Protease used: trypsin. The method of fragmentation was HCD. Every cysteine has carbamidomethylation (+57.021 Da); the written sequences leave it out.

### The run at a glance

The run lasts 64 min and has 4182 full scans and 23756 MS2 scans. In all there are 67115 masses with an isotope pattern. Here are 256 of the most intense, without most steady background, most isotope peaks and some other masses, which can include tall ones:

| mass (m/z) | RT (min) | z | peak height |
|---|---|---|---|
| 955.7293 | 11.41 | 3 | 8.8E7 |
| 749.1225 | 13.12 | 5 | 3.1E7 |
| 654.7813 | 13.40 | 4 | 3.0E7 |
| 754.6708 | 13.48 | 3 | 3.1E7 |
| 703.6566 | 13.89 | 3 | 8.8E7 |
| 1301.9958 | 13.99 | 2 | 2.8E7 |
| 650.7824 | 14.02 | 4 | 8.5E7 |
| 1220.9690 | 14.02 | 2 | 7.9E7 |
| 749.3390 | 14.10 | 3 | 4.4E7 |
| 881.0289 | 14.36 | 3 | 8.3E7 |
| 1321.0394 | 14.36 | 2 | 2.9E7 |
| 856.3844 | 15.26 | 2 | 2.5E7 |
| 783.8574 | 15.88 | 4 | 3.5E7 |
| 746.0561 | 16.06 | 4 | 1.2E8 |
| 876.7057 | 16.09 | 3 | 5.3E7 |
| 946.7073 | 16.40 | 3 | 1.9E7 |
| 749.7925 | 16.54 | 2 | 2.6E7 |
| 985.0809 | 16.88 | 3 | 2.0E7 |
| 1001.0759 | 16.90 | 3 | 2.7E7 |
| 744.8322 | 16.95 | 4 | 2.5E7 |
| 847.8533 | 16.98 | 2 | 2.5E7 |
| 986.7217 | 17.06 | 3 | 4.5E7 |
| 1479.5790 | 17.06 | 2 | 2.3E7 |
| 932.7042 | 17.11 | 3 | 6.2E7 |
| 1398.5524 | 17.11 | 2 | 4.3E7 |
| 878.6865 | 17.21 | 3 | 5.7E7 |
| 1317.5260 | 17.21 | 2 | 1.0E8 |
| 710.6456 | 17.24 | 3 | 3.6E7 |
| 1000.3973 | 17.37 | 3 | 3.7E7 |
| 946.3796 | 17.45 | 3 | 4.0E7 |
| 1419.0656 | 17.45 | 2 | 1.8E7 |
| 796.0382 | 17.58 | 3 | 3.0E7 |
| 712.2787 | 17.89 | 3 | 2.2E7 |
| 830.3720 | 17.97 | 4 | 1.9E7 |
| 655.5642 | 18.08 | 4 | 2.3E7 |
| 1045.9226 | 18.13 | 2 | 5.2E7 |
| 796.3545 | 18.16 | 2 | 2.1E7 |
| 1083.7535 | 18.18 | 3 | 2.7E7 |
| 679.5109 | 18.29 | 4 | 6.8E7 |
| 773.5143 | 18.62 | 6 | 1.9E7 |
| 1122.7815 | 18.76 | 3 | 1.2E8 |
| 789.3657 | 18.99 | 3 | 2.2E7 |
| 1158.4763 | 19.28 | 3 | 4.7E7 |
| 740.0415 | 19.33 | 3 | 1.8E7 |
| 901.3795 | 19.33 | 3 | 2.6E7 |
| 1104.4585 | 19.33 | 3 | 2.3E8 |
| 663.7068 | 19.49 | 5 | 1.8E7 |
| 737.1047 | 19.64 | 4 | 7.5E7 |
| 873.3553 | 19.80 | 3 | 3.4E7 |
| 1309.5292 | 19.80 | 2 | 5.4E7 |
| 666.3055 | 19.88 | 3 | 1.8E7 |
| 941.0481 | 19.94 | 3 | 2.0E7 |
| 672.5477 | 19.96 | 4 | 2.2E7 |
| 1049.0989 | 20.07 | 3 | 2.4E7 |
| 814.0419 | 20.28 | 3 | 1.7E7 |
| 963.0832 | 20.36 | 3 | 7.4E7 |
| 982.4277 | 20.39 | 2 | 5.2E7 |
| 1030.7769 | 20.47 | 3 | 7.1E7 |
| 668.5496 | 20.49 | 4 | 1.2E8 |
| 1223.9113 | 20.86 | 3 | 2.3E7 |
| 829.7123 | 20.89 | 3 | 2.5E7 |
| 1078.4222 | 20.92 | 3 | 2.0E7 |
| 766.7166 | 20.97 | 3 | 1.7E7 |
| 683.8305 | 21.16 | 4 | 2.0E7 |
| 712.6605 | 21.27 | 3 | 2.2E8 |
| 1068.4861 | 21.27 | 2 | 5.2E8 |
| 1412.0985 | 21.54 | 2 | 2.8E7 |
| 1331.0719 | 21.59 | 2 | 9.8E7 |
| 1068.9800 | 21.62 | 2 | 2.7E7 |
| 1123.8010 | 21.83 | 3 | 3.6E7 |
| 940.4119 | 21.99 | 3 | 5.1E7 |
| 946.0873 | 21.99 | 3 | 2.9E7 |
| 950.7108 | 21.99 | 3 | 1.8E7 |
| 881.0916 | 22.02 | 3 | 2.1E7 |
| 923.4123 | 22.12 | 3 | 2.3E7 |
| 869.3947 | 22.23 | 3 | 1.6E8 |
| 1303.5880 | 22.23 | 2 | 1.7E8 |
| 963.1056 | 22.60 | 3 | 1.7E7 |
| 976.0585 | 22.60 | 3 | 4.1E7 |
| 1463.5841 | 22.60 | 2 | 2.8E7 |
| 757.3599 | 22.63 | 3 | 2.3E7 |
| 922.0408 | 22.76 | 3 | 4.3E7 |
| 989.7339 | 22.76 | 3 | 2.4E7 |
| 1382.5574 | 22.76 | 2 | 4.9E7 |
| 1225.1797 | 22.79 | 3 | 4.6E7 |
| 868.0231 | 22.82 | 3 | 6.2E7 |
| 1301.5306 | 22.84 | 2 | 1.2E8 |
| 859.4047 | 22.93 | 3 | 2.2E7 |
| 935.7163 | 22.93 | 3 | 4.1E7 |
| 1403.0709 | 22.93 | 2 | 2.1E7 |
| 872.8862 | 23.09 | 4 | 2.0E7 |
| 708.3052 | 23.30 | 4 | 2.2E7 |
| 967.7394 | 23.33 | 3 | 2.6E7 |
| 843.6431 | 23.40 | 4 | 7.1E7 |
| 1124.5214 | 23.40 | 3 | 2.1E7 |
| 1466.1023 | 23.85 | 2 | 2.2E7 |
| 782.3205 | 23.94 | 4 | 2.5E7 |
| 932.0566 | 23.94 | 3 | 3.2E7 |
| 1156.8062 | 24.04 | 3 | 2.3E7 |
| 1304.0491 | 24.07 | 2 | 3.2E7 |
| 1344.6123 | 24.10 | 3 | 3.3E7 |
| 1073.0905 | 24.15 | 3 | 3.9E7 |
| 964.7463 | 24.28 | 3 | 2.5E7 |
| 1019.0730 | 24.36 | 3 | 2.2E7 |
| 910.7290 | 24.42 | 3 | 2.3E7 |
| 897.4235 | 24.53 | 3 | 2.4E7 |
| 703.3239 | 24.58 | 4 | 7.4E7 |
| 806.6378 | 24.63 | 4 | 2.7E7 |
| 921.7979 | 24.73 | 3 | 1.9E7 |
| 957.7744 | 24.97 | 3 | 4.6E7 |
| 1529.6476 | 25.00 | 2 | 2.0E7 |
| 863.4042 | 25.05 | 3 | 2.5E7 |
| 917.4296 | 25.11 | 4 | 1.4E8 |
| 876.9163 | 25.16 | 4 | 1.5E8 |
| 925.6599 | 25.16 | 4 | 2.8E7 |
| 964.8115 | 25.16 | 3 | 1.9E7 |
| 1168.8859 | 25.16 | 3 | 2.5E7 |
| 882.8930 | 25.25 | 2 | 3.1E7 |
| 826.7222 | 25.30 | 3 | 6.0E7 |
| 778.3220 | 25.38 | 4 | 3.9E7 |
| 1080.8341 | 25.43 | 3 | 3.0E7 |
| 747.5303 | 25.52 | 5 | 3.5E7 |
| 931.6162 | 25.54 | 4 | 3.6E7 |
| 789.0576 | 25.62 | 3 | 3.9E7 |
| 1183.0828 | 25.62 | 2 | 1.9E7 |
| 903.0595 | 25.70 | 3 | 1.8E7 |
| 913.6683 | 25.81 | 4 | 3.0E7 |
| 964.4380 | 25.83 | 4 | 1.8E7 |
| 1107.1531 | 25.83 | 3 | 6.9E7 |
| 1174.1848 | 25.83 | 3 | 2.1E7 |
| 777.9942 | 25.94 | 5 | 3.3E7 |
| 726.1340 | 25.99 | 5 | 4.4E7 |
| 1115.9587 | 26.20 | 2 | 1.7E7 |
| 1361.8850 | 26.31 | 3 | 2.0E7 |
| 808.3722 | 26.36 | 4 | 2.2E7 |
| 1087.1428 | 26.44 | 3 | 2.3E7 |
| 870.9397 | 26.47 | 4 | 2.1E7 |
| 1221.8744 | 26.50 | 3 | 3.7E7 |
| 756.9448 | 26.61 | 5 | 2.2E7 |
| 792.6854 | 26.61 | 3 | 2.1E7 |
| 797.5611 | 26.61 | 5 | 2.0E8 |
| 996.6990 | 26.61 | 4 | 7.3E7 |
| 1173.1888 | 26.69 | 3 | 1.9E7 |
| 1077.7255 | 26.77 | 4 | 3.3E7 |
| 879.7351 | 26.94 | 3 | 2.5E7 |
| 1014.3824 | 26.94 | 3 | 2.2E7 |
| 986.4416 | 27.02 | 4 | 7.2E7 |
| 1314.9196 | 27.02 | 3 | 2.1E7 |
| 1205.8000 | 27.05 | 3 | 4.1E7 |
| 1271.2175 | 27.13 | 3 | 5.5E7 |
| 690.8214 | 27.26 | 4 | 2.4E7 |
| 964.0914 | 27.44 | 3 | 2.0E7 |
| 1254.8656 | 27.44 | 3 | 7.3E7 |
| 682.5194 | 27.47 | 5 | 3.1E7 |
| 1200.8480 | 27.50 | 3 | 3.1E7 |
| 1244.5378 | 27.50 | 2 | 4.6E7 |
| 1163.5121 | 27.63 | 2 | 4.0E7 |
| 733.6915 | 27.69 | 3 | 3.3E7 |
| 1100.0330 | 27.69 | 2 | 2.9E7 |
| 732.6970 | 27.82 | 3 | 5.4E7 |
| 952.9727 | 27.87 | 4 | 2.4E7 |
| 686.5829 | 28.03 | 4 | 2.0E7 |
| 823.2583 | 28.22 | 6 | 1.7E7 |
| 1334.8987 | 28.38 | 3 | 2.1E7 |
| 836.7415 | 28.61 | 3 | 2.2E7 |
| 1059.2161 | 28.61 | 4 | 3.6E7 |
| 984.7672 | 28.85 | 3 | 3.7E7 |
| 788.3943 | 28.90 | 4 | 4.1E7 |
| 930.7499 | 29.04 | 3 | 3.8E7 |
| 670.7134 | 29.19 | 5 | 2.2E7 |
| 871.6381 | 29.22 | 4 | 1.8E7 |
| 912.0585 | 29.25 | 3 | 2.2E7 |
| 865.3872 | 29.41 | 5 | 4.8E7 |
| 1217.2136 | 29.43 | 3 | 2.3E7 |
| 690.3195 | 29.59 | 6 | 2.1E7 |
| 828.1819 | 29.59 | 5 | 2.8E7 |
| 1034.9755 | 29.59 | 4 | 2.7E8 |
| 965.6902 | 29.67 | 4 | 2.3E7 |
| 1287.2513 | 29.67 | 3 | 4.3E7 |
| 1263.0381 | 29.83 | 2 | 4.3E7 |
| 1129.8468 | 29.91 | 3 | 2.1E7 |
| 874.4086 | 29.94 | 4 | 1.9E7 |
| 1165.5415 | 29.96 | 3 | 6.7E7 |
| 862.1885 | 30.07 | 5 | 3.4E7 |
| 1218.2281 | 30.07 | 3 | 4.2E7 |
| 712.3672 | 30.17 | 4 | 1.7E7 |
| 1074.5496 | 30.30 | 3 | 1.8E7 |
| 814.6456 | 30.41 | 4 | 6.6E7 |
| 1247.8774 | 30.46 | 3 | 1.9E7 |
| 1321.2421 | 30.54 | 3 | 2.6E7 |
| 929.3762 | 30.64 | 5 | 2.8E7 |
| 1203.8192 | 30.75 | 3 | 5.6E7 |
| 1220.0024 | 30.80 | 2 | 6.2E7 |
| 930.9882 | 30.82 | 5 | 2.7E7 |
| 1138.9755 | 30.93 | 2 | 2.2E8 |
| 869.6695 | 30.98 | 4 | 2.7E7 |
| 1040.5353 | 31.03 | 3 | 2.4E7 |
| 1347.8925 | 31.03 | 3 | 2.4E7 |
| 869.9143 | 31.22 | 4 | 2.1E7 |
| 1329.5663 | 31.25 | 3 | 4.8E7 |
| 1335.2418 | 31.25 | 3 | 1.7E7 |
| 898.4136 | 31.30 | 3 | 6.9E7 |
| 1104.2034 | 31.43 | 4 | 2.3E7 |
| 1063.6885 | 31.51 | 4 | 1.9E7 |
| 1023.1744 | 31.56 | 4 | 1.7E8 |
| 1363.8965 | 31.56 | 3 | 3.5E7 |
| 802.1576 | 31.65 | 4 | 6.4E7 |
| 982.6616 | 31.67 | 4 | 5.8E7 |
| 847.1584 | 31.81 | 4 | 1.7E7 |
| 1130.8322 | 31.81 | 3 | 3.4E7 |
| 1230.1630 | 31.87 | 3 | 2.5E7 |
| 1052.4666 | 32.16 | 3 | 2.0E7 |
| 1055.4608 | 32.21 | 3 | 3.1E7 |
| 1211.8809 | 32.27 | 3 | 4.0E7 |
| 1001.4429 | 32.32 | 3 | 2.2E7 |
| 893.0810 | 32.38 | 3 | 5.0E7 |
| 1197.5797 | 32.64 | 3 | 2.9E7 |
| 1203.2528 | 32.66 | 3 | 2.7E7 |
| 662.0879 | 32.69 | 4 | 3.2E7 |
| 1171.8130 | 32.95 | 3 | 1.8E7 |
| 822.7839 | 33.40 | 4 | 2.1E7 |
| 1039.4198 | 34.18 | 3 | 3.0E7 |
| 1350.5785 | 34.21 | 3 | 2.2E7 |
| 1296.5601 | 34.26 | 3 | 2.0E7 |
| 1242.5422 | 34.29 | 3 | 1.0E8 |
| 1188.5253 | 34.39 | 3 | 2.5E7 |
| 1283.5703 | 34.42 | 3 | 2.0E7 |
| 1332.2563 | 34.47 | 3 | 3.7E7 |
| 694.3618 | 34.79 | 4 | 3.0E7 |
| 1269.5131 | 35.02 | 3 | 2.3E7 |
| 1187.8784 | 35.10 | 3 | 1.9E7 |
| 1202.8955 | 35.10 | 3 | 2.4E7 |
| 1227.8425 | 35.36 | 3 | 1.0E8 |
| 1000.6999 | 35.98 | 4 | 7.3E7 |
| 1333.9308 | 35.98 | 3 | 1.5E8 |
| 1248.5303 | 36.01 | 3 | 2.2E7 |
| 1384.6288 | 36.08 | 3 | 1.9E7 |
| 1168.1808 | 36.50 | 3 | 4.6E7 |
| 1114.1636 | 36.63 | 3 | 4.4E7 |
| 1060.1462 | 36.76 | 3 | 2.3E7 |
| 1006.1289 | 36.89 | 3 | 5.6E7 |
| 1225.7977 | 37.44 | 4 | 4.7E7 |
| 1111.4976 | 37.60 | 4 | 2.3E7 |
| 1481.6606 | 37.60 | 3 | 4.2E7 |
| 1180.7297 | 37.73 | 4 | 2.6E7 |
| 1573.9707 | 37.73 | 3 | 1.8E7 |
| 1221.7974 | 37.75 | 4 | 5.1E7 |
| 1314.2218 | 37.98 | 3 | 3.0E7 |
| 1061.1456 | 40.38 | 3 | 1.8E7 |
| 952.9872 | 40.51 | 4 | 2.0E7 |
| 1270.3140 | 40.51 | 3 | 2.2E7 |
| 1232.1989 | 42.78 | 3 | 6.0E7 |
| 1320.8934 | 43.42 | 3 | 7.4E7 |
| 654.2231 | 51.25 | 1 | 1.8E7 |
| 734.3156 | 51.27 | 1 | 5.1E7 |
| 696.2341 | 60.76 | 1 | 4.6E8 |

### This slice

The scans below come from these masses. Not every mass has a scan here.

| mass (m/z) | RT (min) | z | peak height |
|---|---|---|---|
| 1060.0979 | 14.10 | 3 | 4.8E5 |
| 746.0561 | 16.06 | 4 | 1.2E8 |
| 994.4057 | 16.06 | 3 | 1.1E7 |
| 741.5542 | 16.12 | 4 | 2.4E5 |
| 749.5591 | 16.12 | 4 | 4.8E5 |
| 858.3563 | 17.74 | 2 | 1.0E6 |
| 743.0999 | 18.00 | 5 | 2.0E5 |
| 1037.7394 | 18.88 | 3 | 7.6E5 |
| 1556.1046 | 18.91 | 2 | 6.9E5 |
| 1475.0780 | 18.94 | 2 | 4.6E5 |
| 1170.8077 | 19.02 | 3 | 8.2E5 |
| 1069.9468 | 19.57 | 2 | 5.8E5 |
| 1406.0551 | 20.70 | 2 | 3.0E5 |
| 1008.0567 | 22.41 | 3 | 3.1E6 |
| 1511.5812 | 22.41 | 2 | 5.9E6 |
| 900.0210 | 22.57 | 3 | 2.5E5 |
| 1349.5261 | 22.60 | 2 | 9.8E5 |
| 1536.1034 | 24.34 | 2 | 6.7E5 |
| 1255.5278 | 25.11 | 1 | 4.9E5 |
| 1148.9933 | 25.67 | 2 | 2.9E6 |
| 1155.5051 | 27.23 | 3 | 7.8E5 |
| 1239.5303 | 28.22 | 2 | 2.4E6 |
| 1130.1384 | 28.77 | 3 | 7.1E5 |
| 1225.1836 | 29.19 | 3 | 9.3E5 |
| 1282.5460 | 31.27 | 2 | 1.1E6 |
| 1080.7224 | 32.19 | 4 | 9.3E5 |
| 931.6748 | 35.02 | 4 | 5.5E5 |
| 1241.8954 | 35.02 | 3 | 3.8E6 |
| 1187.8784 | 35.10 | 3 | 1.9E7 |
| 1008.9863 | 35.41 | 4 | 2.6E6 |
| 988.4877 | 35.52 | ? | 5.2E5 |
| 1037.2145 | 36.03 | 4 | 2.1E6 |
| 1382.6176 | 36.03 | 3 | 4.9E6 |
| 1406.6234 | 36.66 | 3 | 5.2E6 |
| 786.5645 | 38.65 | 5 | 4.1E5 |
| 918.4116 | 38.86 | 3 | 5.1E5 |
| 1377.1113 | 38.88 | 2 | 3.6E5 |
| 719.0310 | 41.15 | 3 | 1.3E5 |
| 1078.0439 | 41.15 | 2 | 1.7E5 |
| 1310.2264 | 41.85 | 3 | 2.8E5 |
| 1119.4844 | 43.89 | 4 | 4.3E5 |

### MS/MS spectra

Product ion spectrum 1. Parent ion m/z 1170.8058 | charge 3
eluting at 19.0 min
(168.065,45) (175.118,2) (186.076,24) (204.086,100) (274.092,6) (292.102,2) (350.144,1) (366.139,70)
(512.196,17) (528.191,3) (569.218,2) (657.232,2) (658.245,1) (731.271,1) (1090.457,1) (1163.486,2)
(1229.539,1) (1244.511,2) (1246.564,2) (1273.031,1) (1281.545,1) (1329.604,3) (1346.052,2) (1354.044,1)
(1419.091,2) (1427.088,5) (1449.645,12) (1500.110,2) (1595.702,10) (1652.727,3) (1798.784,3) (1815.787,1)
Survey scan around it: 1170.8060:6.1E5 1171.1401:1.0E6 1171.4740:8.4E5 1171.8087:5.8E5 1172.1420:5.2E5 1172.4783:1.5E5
Rank 1: unassigned

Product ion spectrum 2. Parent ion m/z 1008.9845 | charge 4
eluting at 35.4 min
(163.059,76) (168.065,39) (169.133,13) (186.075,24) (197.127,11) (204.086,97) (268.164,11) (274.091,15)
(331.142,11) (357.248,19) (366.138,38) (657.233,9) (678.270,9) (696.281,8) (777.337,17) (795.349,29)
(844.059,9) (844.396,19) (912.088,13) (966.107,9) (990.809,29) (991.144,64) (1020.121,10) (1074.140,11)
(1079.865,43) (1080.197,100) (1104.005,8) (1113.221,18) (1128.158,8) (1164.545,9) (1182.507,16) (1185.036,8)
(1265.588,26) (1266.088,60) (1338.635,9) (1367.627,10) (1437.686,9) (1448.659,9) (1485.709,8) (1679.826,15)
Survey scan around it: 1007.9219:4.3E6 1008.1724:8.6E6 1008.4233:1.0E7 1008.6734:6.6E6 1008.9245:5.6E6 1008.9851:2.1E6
Rank 1: GSESATYVPVAPPTPAWQ[+0.9840]PEIKPEPAWHDQDETSSVK, probability 20% / GSESATYVPVAPPTPAWQPEIKPEPAWHDQ[+0.9840]DETSSVK, probability 15% / something unlisted, probability 65%
Fragment ions for the first candidate: y23²⁺ at 1338.635; y25²⁺ at 1437.686; y26³⁺ at 991.144; y29³⁺ at 1080.197; y30³⁺ at 1113.221; b7 at 696.281; b8 at 795.349; b7-H2O at 678.270; b8-H2O at 777.337; internal PVA at 268.164

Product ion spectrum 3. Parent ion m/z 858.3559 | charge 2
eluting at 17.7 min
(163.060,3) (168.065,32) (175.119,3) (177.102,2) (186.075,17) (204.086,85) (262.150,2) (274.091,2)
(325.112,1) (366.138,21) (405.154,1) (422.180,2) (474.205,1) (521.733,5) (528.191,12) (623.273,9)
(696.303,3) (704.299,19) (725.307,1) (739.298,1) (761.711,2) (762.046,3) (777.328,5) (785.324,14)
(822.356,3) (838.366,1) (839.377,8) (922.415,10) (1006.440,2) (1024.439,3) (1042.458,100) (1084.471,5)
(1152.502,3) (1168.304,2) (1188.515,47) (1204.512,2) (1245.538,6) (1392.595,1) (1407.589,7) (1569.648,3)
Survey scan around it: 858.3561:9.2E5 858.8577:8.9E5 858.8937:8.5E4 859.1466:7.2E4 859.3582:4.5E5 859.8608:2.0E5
Rank 1: GFVN[+876.3223]CSR, probability 90%
Fragment ions: y1 at 175.119; y2 at 262.150; y3 at 422.180; y3-NH3 at 405.154; a2 at 177.102; HexNAc-2H2O at 168.065; HexNAc-H2O at 186.075; HexNAc at 204.086; HexHexNAc at 366.138; Y1²⁺ at 521.733; Hex2HexNAc at 528.191; Y2²⁺ at 623.273; Y2+Fuc²⁺ at 696.303; Y3²⁺ at 704.299; Y4²⁺ at 785.324; Y0 at 839.377; Y1 at 1042.458; Y1+Fuc at 1188.515; Y2 at 1245.538; Y3 at 1407.589; Y4 at 1569.648

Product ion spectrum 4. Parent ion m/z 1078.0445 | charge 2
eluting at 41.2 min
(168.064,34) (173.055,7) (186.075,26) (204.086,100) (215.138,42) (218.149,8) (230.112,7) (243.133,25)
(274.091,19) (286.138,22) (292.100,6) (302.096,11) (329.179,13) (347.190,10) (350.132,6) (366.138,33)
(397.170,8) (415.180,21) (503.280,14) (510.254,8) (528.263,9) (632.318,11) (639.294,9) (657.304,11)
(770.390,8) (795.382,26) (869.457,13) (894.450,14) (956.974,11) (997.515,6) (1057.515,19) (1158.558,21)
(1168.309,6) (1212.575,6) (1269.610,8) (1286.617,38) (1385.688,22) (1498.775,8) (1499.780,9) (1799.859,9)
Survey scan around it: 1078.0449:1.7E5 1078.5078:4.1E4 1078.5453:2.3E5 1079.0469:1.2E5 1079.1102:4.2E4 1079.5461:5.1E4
Rank 1: EIIGDELVQTYVYEGVEAK, probability 99%
Fragment ions: y2 at 218.149; y3 at 347.190; y5 at 503.280; y6 at 632.318; y7 at 795.382; y8 at 894.450; y9 at 1057.515; y10 at 1158.558; y11 at 1286.617; y12 at 1385.688; y13 at 1498.775; y16 at 1799.859; y17²⁺ at 956.974; b2 at 243.133; b5 at 528.263; b6 at 657.304; b7 at 770.390; b8 at 869.457; b9 at 997.515; y3-H2O at 329.179; b5-H2O at 510.254; b6-H2O at 639.294; a2 at 215.138; internal GD at 173.055; internal QT at 230.112; internal IGD at 286.138; internal GDE at 302.096; internal YEG at 350.132; internal IGDE at 415.180; y13 M+1 at 1499.780

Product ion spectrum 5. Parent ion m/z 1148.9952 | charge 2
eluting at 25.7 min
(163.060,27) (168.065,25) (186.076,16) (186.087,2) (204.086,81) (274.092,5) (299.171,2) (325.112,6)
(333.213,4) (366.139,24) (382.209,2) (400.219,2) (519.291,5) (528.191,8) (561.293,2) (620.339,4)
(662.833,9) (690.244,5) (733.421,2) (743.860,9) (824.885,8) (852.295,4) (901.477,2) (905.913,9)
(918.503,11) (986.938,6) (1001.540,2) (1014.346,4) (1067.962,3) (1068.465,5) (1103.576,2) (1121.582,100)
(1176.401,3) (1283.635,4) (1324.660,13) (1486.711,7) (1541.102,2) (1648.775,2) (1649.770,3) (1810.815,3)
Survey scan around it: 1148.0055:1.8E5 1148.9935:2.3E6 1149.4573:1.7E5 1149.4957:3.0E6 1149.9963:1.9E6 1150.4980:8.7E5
Rank 1: ANLTWSVK with an N-glycan of about 1378 Da, composition not settled, probability 90%
Fragment ions: y3 at 333.213; y4 at 519.291; y5 at 620.339; y6 at 733.421; b2 at 186.087; b3 at 299.171; b4 at 400.219; b4-H2O at 382.209; HexNAc-2H2O at 168.065; HexNAc-H2O at 186.076; HexNAc at 204.086; HexHexNAc at 366.139; Hex2HexNAc at 528.191; Y1²⁺ at 561.293; Y2²⁺ at 662.833; Y3²⁺ at 743.860; Y4²⁺ at 824.885; Y5²⁺ at 905.913; Y0 at 918.503; Y1 at 1121.582; Y2 at 1324.660; Y3 at 1486.711; Y4 at 1648.775; Y5 at 1810.815; Y4 M+1 at 1649.770

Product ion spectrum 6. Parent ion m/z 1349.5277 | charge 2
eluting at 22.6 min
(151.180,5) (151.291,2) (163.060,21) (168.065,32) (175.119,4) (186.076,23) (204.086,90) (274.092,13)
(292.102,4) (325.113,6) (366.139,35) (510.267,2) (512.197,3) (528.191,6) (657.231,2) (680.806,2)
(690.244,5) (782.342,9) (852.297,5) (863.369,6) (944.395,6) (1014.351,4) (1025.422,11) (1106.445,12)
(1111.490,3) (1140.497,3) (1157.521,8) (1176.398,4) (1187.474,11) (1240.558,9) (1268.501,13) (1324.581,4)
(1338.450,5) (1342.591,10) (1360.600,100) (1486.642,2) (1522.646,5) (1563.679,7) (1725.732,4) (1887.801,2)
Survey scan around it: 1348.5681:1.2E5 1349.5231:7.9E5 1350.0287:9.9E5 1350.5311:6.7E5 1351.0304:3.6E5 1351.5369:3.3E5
Rank 1: EEQFNSTFR carrying about 1541 Da of N-glycan of unsettled composition, probability 90%
Fragment ions: y1 at 175.119; y4 at 510.267; HexNAc-2H2O at 168.065; HexNAc-H2O at 186.076; HexNAc at 204.086; HexHexNAc at 366.139; Hex2HexNAc at 528.191; Y1²⁺ at 680.806; Y2²⁺ at 782.342; Y3²⁺ at 863.369; Y4²⁺ at 944.395; Y5²⁺ at 1025.422; Y0 at 1157.521; Y1 at 1360.600; Y2 at 1563.679; Y3 at 1725.732; Y4 at 1887.801

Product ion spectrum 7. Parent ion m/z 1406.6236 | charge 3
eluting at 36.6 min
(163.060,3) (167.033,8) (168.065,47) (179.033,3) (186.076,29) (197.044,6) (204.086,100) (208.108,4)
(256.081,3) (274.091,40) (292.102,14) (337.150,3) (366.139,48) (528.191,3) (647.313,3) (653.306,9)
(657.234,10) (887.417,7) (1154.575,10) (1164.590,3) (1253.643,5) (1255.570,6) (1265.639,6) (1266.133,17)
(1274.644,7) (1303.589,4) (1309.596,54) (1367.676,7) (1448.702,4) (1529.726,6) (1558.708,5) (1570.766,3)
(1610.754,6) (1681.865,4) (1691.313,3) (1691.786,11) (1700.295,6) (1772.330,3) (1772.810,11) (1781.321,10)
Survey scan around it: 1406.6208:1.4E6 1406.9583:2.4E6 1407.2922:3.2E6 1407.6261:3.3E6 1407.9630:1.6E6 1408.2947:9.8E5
Rank 1: unassigned

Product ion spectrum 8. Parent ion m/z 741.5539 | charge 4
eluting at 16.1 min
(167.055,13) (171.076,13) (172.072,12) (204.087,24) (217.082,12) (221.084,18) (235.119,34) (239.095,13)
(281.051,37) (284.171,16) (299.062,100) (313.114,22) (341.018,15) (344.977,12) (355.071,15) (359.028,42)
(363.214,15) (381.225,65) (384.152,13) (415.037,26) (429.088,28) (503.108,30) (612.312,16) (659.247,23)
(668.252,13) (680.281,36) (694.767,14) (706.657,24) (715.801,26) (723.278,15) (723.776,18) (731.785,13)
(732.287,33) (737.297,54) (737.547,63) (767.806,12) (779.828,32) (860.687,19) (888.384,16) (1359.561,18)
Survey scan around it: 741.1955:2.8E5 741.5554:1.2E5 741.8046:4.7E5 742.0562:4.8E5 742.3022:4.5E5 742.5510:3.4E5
Rank 1: TD[-18.0106]NAGDQHGGGGGGGGGAGAAGGGGGGENYDDPHK, probability 15% / TDNAGD[-18.0106]QHGGGGGGGGGAGAAGGGGGGENYDDPHK, probability 15% / something unlisted, probability 70%
Fragment ions for the first candidate: y2 at 284.171; y3 at 381.225; y7 at 888.384; y14 at 1359.561; y14²⁺ at 680.281; y15²⁺ at 715.801; y17²⁺ at 779.828; y31³⁺ at 860.687; b3 at 313.114; b4 at 384.152; b19²⁺ at 731.785; y3-H2O at 363.214; b17-NH3²⁺ at 659.247; b18-NH3²⁺ at 694.767; b19-NH3²⁺ at 723.278; a2 at 171.076; precursor-NH3⁴⁺ at 737.297; internal GGG at 172.072; b19-NH3²⁺ M+1 at 723.776; precursor-NH3⁴⁺ M+1 at 737.547

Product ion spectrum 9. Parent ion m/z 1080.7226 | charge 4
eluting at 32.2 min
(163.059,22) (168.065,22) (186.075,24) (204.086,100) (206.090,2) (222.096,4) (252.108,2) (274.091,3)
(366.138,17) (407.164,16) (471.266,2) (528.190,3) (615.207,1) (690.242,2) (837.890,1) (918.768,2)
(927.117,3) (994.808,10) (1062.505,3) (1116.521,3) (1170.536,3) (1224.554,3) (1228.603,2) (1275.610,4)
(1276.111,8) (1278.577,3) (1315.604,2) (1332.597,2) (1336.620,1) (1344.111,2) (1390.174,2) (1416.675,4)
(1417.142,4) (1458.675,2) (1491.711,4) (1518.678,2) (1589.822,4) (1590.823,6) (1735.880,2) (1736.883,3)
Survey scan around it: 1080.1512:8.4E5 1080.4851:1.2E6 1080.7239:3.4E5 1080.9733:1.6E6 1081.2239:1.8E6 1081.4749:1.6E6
Rank 1: unassigned

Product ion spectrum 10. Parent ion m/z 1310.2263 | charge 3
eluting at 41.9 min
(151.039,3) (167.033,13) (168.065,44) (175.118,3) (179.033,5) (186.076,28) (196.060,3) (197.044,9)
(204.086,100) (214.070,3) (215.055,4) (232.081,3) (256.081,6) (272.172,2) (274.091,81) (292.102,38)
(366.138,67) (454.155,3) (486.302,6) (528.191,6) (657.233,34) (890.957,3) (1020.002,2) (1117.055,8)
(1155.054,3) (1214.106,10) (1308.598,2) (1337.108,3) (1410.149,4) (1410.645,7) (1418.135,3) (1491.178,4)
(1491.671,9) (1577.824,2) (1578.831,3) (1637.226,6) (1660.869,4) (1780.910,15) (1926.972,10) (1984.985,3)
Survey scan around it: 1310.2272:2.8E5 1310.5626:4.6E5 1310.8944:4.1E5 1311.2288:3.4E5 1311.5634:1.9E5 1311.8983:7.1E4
Rank 1: no reliable match

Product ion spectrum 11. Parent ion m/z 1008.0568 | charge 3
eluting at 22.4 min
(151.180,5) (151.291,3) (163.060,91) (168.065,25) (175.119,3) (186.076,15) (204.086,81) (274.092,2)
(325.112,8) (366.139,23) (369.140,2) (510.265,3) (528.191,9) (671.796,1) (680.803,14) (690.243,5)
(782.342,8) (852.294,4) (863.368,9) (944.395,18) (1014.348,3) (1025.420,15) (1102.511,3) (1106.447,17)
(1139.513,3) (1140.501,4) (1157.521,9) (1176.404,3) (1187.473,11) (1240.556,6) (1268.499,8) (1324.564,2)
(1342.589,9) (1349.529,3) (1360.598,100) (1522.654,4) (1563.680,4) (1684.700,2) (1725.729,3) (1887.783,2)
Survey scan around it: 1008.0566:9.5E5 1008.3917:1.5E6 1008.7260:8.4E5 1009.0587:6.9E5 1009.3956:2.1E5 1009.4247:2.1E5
Rank 1: EEQFN[+1864.6342]STFR, probability 90%
Fragment ions: y1 at 175.119; y4 at 510.265; b3-H2O at 369.140; HexNAc-2H2O at 168.065; HexNAc-H2O at 186.076; HexNAc at 204.086; HexHexNAc at 366.139; Hex2HexNAc at 528.191; Y1²⁺ at 680.803; Y2²⁺ at 782.342; Y3²⁺ at 863.368; Y4²⁺ at 944.395; Y5²⁺ at 1025.420; Y0 at 1157.521; Y1 at 1360.598; Y2 at 1563.680; Y3 at 1725.729; Y4 at 1887.783

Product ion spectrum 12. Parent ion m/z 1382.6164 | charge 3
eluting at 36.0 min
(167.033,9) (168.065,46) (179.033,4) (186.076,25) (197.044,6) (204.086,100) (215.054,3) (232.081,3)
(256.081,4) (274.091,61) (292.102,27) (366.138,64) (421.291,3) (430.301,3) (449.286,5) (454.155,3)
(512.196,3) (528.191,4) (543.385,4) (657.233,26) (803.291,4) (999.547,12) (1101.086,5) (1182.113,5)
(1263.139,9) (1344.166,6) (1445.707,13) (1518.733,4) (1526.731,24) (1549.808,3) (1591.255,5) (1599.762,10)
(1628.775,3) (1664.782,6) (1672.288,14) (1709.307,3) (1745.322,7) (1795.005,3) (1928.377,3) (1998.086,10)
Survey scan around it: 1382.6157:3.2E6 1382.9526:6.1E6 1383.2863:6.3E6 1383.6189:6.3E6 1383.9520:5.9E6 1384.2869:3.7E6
Rank 1: VVLHPN[+2350.8304]YSQVDIGLIK, probability 90%
Fragment ions: y4 at 430.301; y5 at 543.385; b4 at 449.286; a4 at 421.291; HexNAc-2H2O at 168.065; HexNAc-H2O at 186.076; HexNAc at 204.086; NeuAc-H2O at 274.091; NeuAc at 292.102; HexHexNAc at 366.138; HexHexNAcFuc at 512.196; Hex2HexNAc at 528.191; HexHexNAcNeuAc at 657.233; Y1²⁺ at 999.547; Y2²⁺ at 1101.086; Y3²⁺ at 1182.113; Y4²⁺ at 1263.139; Y5²⁺ at 1344.166; Y0 at 1795.005; Y1 at 1998.086

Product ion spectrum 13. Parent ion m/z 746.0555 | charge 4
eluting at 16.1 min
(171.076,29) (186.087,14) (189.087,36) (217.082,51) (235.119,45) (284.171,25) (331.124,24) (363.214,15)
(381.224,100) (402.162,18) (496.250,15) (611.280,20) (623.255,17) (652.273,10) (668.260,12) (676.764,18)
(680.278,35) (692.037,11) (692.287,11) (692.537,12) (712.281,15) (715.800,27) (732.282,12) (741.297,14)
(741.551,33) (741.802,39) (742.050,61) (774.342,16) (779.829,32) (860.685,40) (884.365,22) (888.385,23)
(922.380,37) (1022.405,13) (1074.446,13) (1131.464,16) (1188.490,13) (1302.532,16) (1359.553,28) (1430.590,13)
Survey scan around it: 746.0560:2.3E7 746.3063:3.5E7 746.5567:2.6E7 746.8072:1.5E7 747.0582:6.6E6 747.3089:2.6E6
Rank 1: TDNAGDQHGGGGGGGGGAGAAGGGGGGENYDDPHK, probability 99%
Fragment ions: y2 at 284.171; y3 at 381.224; y4 at 496.250; y5 at 611.280; y6 at 774.342; y7 at 888.385; y9 at 1074.446; y10 at 1131.464; y11 at 1188.490; y12²⁺ at 623.255; y13 at 1302.532; y14 at 1359.553; y14²⁺ at 680.278; y15 at 1430.590; y15²⁺ at 715.800; y17²⁺ at 779.829; y31³⁺ at 860.685; y32³⁺ at 884.365; y33³⁺ at 922.380; y33⁴⁺ at 692.037; b2 at 217.082; b3 at 331.124; b4 at 402.162; b17²⁺ at 676.764; b18²⁺ at 712.281; y3-H2O at 363.214; b19-NH3²⁺ at 732.282; a2 at 189.087; precursor-H2O⁴⁺ at 741.551; precursor-NH3⁴⁺ at 741.802; internal NA at 186.087; internal PH at 235.119; y33⁴⁺ M+1 at 692.287; y33⁴⁺ M+2 at 692.537; precursor-NH3⁴⁺ M+1 at 742.050

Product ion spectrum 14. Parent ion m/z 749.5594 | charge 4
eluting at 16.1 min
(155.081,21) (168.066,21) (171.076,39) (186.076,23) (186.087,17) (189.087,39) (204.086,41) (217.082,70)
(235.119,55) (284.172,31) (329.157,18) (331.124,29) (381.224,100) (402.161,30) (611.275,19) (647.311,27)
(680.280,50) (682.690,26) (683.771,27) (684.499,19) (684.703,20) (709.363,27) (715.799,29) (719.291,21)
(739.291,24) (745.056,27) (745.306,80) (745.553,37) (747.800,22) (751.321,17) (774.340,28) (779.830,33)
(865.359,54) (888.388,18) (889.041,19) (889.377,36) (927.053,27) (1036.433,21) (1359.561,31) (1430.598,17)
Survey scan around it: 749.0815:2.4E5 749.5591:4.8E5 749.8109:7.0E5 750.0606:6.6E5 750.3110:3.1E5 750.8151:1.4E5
Rank 1: no reliable match

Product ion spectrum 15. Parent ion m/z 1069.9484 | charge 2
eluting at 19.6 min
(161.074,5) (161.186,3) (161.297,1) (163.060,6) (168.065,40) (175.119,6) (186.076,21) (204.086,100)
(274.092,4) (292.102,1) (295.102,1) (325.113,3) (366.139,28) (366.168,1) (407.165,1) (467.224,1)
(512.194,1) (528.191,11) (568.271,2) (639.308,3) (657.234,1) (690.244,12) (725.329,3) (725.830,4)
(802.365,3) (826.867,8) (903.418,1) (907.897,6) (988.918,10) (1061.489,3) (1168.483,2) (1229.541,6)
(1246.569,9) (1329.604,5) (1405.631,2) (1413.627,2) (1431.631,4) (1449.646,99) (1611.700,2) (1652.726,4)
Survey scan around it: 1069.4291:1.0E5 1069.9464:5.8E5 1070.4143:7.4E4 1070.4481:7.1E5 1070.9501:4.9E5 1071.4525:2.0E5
Rank 1: ANGTTYATYER carrying about 892 Da of N-glycan of unsettled composition, probability 90%
Fragment ions: y1 at 175.119; y3 at 467.224; y4 at 568.271; y5 at 639.308; y6 at 802.365; y7 at 903.418; y9 at 1061.489; HexNAc-2H2O at 168.065; HexNAc-H2O at 186.076; HexNAc at 204.086; HexHexNAc at 366.139; Hex2HexNAc at 528.191; Y1²⁺ at 725.329; Y2²⁺ at 826.867; Y3²⁺ at 907.897; Y4²⁺ at 988.918; Y0 at 1246.569; Y1 at 1449.646; Y2 at 1652.726; internal TTY at 366.168; Y1²⁺ M+1 at 725.830

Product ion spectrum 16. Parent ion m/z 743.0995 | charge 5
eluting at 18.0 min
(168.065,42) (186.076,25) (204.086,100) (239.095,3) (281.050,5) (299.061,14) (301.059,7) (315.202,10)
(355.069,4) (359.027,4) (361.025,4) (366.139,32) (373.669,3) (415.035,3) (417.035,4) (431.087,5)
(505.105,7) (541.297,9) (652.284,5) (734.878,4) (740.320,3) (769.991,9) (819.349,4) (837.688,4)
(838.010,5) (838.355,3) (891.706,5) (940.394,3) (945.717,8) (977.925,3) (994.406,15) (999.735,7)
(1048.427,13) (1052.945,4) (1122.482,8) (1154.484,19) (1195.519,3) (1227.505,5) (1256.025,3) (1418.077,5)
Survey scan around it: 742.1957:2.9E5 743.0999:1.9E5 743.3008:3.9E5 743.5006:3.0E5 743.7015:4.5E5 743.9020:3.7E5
Rank 1: no peptide assigned

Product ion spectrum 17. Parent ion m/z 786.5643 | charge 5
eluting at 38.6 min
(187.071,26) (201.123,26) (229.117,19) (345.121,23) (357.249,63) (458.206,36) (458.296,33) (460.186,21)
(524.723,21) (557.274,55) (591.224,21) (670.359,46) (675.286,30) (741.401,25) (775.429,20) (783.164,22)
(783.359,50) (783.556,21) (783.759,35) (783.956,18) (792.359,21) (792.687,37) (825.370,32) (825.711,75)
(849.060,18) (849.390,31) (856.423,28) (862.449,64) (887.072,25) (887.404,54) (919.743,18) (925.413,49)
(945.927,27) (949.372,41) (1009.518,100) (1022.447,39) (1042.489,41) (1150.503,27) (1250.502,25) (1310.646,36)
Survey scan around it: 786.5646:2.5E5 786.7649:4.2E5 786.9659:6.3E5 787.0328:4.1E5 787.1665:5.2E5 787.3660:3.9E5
Rank 1: SPCIVLADADLDNAVEFAHHGVFYHQGQCCIAASR, probability 90%
Fragment ions: y9 at 1022.447; y10 at 1150.503; y16²⁺ at 945.927; y20³⁺ at 792.359; y21³⁺ at 825.370; y22³⁺ at 849.060; y23³⁺ at 887.072; y24³⁺ at 925.413; b3 at 345.121; b4 at 458.206; b5 at 557.274; b6 at 670.359; b7 at 741.401; b8 at 856.423; b10 at 1042.489; precursor-NH3⁵⁺ at 783.164; precursor-NH3⁵⁺ M+1 at 783.359; precursor-NH3⁵⁺ M+2 at 783.556; precursor-NH3⁵⁺ M+3 at 783.759; y20³⁺ M+1 at 792.687; y21³⁺ M+1 at 825.711; y22³⁺ M+1 at 849.390; y23³⁺ M+1 at 887.404

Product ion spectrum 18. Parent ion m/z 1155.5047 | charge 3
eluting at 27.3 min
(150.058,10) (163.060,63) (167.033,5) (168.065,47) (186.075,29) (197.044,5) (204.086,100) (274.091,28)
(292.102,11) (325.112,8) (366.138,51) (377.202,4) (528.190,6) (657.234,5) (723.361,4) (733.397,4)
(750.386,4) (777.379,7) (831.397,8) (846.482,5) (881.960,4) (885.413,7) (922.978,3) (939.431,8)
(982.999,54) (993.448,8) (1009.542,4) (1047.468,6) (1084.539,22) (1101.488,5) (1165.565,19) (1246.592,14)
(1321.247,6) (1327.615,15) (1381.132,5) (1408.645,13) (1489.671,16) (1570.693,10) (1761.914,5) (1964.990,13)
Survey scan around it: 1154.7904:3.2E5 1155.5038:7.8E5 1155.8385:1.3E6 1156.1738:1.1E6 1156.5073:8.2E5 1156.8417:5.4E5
Rank 1: VPLQSAHLYYNVTEK with an N-glycan of about 1703 Da, composition not settled, probability 90%
Fragment ions: y3 at 377.202; b7 at 733.397; b8 at 846.482; b9 at 1009.542; HexNAc-2H2O at 168.065; HexNAc-H2O at 186.075; HexNAc at 204.086; HexHexNAc at 366.138; Hex2HexNAc at 528.190; Y2³⁺ at 723.361; Y3³⁺ at 777.379; Y4³⁺ at 831.397; Y5³⁺ at 885.413; Y1²⁺ at 982.999; Y2²⁺ at 1084.539; Y3²⁺ at 1165.565; Y4²⁺ at 1246.592; Y5²⁺ at 1327.615; Y0 at 1761.914; Y1 at 1964.990

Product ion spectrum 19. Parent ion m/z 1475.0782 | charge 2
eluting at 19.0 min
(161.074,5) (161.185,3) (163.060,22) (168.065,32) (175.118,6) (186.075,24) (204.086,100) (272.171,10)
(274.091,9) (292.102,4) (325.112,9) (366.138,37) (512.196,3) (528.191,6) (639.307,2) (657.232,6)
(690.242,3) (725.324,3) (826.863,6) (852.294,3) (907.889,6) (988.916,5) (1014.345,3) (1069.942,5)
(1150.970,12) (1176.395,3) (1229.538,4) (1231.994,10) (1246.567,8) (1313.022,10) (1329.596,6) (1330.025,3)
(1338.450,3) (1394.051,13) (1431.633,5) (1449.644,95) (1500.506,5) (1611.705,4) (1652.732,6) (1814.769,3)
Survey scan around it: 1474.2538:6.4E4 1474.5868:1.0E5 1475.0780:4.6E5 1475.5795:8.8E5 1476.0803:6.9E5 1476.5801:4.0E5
Rank 1: ANGTTYATYER plus an N-glycan near 1703 Da; its composition is open, probability 90%
Fragment ions: y1 at 175.118; y5 at 639.307; HexNAc-2H2O at 168.065; HexNAc-H2O at 186.075; HexNAc at 204.086; HexHexNAc at 366.138; Hex2HexNAc at 528.191; Y1²⁺ at 725.324; Y2²⁺ at 826.863; Y3²⁺ at 907.889; Y4²⁺ at 988.916; Y5²⁺ at 1069.942; Y0 at 1246.567; Y1 at 1449.644; Y2 at 1652.732; Y3 at 1814.769

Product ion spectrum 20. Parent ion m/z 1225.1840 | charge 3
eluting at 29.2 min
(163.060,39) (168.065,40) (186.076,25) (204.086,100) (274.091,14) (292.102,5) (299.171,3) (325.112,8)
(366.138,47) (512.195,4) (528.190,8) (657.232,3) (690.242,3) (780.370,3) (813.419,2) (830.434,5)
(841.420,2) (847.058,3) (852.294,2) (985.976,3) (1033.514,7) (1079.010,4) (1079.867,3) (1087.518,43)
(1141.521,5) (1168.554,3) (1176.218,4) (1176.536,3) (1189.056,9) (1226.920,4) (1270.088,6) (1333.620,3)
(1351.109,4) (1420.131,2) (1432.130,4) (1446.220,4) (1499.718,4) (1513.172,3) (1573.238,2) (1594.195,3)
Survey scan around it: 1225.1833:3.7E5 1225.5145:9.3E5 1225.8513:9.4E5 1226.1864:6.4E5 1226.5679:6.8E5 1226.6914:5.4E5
Rank 1: LQGLENWGQDPGVSANASK, glycosylated (about 1703 Da of glycan, composition uncertain), probability 90%
Fragment ions: y9 at 830.434; y15²⁺ at 780.370; b3 at 299.171; b7 at 841.420; b10 at 1141.521; y9-NH3 at 813.419; HexNAc-2H2O at 168.065; HexNAc-H2O at 186.076; HexNAc at 204.086; HexHexNAc at 366.138; Hex2HexNAc at 528.190; Y3³⁺ at 847.058; Y0²⁺ at 985.976; Y1²⁺ at 1087.518; Y2²⁺ at 1189.056; Y3²⁺ at 1270.088; Y4²⁺ at 1351.109; Y5²⁺ at 1432.130

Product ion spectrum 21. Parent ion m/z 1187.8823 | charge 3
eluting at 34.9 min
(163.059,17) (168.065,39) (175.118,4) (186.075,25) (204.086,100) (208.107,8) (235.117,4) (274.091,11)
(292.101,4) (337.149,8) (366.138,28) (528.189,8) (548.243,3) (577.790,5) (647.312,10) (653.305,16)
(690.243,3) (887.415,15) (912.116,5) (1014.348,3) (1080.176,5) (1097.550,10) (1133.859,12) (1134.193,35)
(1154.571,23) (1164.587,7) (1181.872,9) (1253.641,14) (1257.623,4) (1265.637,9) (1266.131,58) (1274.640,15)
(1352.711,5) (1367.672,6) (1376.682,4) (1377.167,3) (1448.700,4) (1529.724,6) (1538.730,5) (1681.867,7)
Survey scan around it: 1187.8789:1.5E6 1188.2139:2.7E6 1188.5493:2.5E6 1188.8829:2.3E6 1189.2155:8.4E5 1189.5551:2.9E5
Rank 1: not identified

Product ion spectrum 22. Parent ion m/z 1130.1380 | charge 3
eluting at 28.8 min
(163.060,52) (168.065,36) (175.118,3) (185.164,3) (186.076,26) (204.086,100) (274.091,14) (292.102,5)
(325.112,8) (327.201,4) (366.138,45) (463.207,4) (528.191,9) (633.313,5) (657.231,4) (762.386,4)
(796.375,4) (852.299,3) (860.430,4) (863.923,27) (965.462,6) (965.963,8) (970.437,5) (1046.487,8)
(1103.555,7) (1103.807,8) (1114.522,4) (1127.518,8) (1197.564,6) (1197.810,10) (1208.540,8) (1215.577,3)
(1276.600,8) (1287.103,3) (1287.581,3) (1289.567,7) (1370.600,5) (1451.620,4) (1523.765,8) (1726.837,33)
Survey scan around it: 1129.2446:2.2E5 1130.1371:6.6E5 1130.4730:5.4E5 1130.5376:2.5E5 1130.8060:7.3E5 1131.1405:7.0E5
Rank 1: LVNLNSSYGLCAGR carrying about 1865 Da of N-glycan of unsettled composition, probability 90%
Fragment ions: y1 at 175.118; y4 at 463.207; y6 at 633.313; y7 at 796.375; y9 at 970.437; y11 at 1197.564; b3 at 327.201; a2 at 185.164; HexNAc-2H2O at 168.065; HexNAc-H2O at 186.076; HexNAc at 204.086; HexHexNAc at 366.138; Hex2HexNAc at 528.191; Y0²⁺ at 762.386; Y1²⁺ at 863.923; Y2²⁺ at 965.462; Y3²⁺ at 1046.487; Y4²⁺ at 1127.518; Y5²⁺ at 1208.540; Y0 at 1523.765; Y1 at 1726.837; Y2²⁺ M+1 at 965.963

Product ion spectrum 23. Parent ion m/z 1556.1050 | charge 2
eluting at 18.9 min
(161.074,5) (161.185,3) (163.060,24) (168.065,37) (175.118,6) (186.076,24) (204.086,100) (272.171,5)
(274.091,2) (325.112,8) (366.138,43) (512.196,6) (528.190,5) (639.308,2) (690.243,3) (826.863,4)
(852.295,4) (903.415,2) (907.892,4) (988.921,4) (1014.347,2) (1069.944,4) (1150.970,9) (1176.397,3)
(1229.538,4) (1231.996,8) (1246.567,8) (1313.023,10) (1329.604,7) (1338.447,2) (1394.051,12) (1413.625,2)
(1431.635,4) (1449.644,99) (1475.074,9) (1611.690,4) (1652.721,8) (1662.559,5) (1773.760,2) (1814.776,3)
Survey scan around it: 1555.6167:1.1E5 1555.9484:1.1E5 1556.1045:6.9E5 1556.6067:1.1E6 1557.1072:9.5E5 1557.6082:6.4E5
Rank 1: ANGTTYATYER plus an N-glycan near 1865 Da; its composition is open, probability 90%
Fragment ions: y1 at 175.118; y5 at 639.308; y7 at 903.415; HexNAc-2H2O at 168.065; HexNAc-H2O at 186.076; HexNAc at 204.086; HexHexNAc at 366.138; Hex2HexNAc at 528.190; Y2²⁺ at 826.863; Y3²⁺ at 907.892; Y4²⁺ at 988.921; Y5²⁺ at 1069.944; Y0 at 1246.567; Y1 at 1449.644; Y2 at 1652.721; Y3 at 1814.776

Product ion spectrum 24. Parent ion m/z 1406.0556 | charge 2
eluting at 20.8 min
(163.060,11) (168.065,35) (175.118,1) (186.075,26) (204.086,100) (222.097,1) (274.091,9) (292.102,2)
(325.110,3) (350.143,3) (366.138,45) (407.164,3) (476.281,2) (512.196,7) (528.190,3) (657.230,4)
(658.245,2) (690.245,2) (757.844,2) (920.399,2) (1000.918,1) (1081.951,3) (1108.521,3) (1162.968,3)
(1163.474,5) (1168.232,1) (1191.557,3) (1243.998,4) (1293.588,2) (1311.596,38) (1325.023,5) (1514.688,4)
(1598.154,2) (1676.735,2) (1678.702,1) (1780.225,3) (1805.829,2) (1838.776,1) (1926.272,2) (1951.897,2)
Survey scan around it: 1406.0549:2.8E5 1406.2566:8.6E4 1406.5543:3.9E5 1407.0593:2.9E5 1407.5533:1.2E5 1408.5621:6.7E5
Rank 1: no peptide assigned

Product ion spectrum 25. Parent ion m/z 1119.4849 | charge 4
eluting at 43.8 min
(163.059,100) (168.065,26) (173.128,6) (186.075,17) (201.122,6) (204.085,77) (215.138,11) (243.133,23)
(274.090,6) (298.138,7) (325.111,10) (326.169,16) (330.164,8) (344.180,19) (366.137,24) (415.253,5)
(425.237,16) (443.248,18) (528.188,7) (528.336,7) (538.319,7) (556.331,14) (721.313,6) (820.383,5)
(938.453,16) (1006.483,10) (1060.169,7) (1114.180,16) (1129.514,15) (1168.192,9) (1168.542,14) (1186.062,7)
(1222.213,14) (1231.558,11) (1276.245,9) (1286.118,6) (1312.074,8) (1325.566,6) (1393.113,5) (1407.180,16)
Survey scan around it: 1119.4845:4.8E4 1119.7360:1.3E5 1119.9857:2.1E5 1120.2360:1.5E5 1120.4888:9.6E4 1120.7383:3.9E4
Rank 1: unknown

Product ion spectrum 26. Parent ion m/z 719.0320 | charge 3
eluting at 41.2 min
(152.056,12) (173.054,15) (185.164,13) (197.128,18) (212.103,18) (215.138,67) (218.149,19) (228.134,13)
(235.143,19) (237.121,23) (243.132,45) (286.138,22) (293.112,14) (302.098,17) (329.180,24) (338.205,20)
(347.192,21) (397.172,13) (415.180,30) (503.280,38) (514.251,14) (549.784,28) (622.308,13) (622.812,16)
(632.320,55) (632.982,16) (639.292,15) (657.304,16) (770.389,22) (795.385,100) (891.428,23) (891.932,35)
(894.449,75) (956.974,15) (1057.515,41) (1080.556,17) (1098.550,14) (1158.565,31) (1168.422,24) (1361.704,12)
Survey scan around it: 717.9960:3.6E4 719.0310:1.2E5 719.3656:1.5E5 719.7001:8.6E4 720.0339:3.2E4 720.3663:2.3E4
The same neutral mass as scan 4, in a different charge state and at about the same time. The peaks in common include that scan's y3, y5, y6, y7, y8, y9, y10 and y17²⁺.
Rank 1: EIIGDELVQTYVYEGVEAK, probability 99%
Fragment ions: y2 at 218.149; y3 at 347.192; y5 at 503.280; y6 at 632.320; y7 at 795.385; y8 at 894.449; y9 at 1057.515; y10 at 1158.565; y17²⁺ at 956.974; b2 at 243.132; b6 at 657.304; b7 at 770.389; b10 at 1098.550; y3-H2O at 329.180; y16-H2O²⁺ at 891.428; b3-H2O at 338.205; b6-H2O at 639.292; b10-H2O at 1080.556; a2 at 215.138; internal GD at 173.054; internal VQ at 228.134; internal IGD at 286.138; internal YE at 293.112; internal GDE at 302.098; internal IGDE at 415.180; y16-H2O²⁺ M+1 at 891.932

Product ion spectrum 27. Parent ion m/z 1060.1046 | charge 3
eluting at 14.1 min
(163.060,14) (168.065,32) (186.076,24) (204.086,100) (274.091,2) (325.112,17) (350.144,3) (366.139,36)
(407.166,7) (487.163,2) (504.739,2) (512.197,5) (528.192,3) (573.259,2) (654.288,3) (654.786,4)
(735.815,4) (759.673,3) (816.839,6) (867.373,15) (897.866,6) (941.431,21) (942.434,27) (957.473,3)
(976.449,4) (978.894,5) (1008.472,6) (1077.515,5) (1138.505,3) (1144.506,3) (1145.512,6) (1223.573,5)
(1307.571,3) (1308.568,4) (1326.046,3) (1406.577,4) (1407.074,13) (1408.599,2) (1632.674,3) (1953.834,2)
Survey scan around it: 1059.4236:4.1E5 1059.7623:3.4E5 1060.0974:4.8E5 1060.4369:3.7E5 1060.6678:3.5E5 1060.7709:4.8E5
Rank 1: unassigned

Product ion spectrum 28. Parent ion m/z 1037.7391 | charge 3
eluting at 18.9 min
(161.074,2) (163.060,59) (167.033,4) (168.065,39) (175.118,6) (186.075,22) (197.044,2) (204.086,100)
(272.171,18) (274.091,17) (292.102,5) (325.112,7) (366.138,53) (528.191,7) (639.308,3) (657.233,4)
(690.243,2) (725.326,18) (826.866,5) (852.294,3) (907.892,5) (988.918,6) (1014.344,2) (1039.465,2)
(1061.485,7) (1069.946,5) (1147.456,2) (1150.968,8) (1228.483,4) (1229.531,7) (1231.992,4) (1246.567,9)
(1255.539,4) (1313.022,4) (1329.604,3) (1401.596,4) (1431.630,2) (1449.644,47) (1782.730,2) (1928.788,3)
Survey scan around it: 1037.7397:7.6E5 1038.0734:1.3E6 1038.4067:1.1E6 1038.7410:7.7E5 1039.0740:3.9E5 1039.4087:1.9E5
Rank 1: ANGTTYATYER carrying about 1865 Da of N-glycan of unsettled composition, probability 90%
Fragment ions: y1 at 175.118; y5 at 639.308; y9 at 1061.485; HexNAc-2H2O at 168.065; HexNAc-H2O at 186.075; HexNAc at 204.086; HexHexNAc at 366.138; Hex2HexNAc at 528.191; Y1²⁺ at 725.326; Y2²⁺ at 826.866; Y3²⁺ at 907.892; Y4²⁺ at 988.918; Y5²⁺ at 1069.946; Y0 at 1246.567; Y1 at 1449.644

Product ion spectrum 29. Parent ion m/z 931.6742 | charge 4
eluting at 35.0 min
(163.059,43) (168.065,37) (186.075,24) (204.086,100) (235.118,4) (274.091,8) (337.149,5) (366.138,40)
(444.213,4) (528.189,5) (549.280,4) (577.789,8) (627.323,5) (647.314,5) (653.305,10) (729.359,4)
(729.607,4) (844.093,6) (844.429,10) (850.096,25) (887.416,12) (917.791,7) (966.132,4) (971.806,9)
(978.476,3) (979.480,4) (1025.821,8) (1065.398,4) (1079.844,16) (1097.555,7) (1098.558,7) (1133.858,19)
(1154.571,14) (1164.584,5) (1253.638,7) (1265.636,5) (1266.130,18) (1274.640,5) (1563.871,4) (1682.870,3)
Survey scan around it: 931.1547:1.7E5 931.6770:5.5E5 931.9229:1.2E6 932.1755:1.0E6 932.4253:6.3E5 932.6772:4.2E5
Rank 1: QPQPNVSELVVGPLPHPSYMR carrying about 1378 Da of N-glycan of unsettled composition, probability 90%
Fragment ions: y5 at 653.305; y7 at 887.416; y7²⁺ at 444.213; y9 at 1097.555; y9²⁺ at 549.280; y10 at 1154.571; y10²⁺ at 577.789; y11 at 1253.638; y11²⁺ at 627.323; b3-NH3 at 337.149; b6-NH3 at 647.314; HexNAc-2H2O at 168.065; HexNAc-H2O at 186.075; HexNAc at 204.086; HexHexNAc at 366.138; Hex2HexNAc at 528.189; Y1³⁺ at 850.096; Y2³⁺ at 917.791; Y3³⁺ at 971.806; Y4³⁺ at 1025.821; Y5³⁺ at 1079.844; Y1²⁺ at 1274.640; internal PH at 235.118; y9 M+1 at 1098.558

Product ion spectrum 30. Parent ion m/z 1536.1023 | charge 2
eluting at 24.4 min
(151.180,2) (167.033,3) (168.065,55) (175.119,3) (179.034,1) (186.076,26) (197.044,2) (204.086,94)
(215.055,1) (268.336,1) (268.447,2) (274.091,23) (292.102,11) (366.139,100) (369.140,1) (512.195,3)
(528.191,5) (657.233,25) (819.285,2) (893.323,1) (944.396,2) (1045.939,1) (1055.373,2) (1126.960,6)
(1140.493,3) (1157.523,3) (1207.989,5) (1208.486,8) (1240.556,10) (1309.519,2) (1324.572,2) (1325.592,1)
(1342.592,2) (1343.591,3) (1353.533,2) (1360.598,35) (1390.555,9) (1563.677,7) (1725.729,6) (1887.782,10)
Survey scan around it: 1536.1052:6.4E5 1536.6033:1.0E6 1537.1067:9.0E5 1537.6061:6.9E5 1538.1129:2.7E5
Rank 1: none found

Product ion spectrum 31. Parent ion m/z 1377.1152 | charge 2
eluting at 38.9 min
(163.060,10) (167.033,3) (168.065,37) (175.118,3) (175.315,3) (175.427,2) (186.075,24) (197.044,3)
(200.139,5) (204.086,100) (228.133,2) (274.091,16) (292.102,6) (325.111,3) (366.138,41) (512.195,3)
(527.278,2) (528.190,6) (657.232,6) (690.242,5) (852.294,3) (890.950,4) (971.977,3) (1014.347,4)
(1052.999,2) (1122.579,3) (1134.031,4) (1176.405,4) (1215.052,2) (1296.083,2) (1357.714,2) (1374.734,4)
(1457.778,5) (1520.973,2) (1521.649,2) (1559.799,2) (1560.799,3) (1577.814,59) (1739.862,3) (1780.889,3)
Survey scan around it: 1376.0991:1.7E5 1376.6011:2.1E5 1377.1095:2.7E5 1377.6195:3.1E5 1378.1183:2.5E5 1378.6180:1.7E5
Rank 1: NILDALMLNTTR, glycosylated (about 1378 Da of glycan, composition uncertain), probability 90%
Fragment ions: y1 at 175.118; b2 at 228.133; b5 at 527.278; a2 at 200.139; HexNAc-2H2O at 168.065; HexNAc-H2O at 186.075; HexNAc at 204.086; HexHexNAc at 366.138; Hex2HexNAc at 528.190; Y2²⁺ at 890.950; Y3²⁺ at 971.977; Y4²⁺ at 1052.999; Y5²⁺ at 1134.031; Y0 at 1374.734; Y1 at 1577.814; Y2 at 1780.889

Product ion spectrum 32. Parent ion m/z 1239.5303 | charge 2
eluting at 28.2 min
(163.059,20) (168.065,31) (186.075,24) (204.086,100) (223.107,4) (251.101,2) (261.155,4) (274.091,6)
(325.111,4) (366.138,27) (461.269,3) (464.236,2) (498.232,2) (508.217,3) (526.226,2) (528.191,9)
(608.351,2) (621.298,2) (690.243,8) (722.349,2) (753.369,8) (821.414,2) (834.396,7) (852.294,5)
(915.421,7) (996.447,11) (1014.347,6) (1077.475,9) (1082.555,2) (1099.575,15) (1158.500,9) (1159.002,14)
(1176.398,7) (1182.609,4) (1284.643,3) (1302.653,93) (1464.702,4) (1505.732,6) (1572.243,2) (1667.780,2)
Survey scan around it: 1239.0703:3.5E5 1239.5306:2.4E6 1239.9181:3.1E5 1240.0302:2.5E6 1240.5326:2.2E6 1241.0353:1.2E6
Rank 1: SYAGFLTVNK, glycosylated (about 1378 Da of glycan, composition uncertain), probability 90%
Fragment ions: y2 at 261.155; y4 at 461.269; b2 at 251.101; b5 at 526.226; b5-H2O at 508.217; b6-H2O at 621.298; b7-H2O at 722.349; b8-H2O at 821.414; a2 at 223.107; a5 at 498.232; HexNAc-2H2O at 168.065; HexNAc-H2O at 186.075; HexNAc at 204.086; HexHexNAc at 366.138; Hex2HexNAc at 528.191; Y2²⁺ at 753.369; Y3²⁺ at 834.396; Y4²⁺ at 915.421; Y5²⁺ at 996.447; Y0 at 1099.575; Y1 at 1302.653; Y2 at 1505.732; Y3 at 1667.780

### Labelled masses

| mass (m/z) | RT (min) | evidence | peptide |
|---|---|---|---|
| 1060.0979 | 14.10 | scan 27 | unlabelled |
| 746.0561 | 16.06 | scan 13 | TDNAGDQHGGGGGGGGGAGAAGGGGGGENYDDPHK |
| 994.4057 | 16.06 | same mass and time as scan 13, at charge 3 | TDNAGDQHGGGGGGGGGAGAAGGGGGGENYDDPHK |
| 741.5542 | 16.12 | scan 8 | TD[-18.0106]NAGDQHGGGGGGGGGAGAAGGGGGGENYDDPHK (only a guess) |
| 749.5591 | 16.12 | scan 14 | unlabelled |
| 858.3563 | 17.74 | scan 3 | GFVN[+876.3223]CSR |
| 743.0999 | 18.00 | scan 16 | unlabelled |
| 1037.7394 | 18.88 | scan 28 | ANGTTYATYER carrying about 1865 Da of N-glycan of unsettled composition |
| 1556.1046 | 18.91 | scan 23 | ANGTTYATYER plus an N-glycan near 1865 Da; its composition is open |
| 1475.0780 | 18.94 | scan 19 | ANGTTYATYER, glycosylated (about 1703 Da of glycan, composition uncertain) |
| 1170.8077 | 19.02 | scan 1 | unlabelled |
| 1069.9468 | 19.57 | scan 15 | ANGTTYATYER, glycosylated (about 892 Da of glycan, composition uncertain) |
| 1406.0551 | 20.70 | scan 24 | unlabelled |
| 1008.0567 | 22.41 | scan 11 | EEQFN[+1864.6342]STFR |
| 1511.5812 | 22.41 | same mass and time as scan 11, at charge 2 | EEQFN[+1864.6342]STFR |
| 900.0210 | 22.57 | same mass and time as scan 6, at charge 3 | EEQFNSTFR with an N-glycan of about 1541 Da, composition not settled |
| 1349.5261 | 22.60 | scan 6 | EEQFNSTFR, glycosylated (about 1541 Da of glycan, composition uncertain) |
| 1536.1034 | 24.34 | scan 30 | unlabelled |
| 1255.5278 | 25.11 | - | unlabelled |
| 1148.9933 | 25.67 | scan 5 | ANLTWSVK, glycosylated (about 1378 Da of glycan, composition uncertain) |
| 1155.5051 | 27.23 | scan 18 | VPLQSAHLYYNVTEK with an N-glycan of about 1703 Da, composition not settled |
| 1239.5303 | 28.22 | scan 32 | SYAGFLTVNK with an N-glycan of about 1378 Da, composition not settled |
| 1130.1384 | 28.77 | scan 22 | LVNLNSSYGLCAGR carrying about 1865 Da of N-glycan of unsettled composition |
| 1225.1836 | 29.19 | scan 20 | LQGLENWGQDPGVSANASK, glycosylated (about 1703 Da of glycan, composition uncertain) |
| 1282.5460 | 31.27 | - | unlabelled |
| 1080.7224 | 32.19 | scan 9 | unlabelled |
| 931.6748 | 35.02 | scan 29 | QPQPNVSELVVGPLPHPSYMR carrying about 1378 Da of N-glycan of unsettled composition |
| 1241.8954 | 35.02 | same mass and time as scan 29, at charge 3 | QPQPNVSELVVGPLPHPSYMR with an N-glycan of about 1378 Da, composition not settled |
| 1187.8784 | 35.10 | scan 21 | unlabelled |
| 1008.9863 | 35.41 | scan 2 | GSESATYVPVAPPTPAWQ[+0.9840]PEIKPEPAWHDQDETSSVK (only a guess) |
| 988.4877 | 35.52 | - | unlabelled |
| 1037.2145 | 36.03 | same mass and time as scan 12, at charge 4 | VVLHPN[+2350.8304]YSQVDIGLIK |
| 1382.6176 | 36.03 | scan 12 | VVLHPN[+2350.8304]YSQVDIGLIK |
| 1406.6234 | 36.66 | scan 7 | unlabelled |
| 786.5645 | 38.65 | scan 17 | SPCIVLADADLDNAVEFAHHGVFYHQGQCCIAASR |
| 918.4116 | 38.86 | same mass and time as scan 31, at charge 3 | NILDALMLNTTR plus an N-glycan near 1378 Da; its composition is open |
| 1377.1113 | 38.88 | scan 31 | NILDALMLNTTR plus an N-glycan near 1378 Da; its composition is open |
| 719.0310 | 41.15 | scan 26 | EIIGDELVQTYVYEGVEAK |
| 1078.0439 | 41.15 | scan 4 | EIIGDELVQTYVYEGVEAK |
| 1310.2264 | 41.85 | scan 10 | unlabelled |
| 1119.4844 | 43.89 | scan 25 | unlabelled |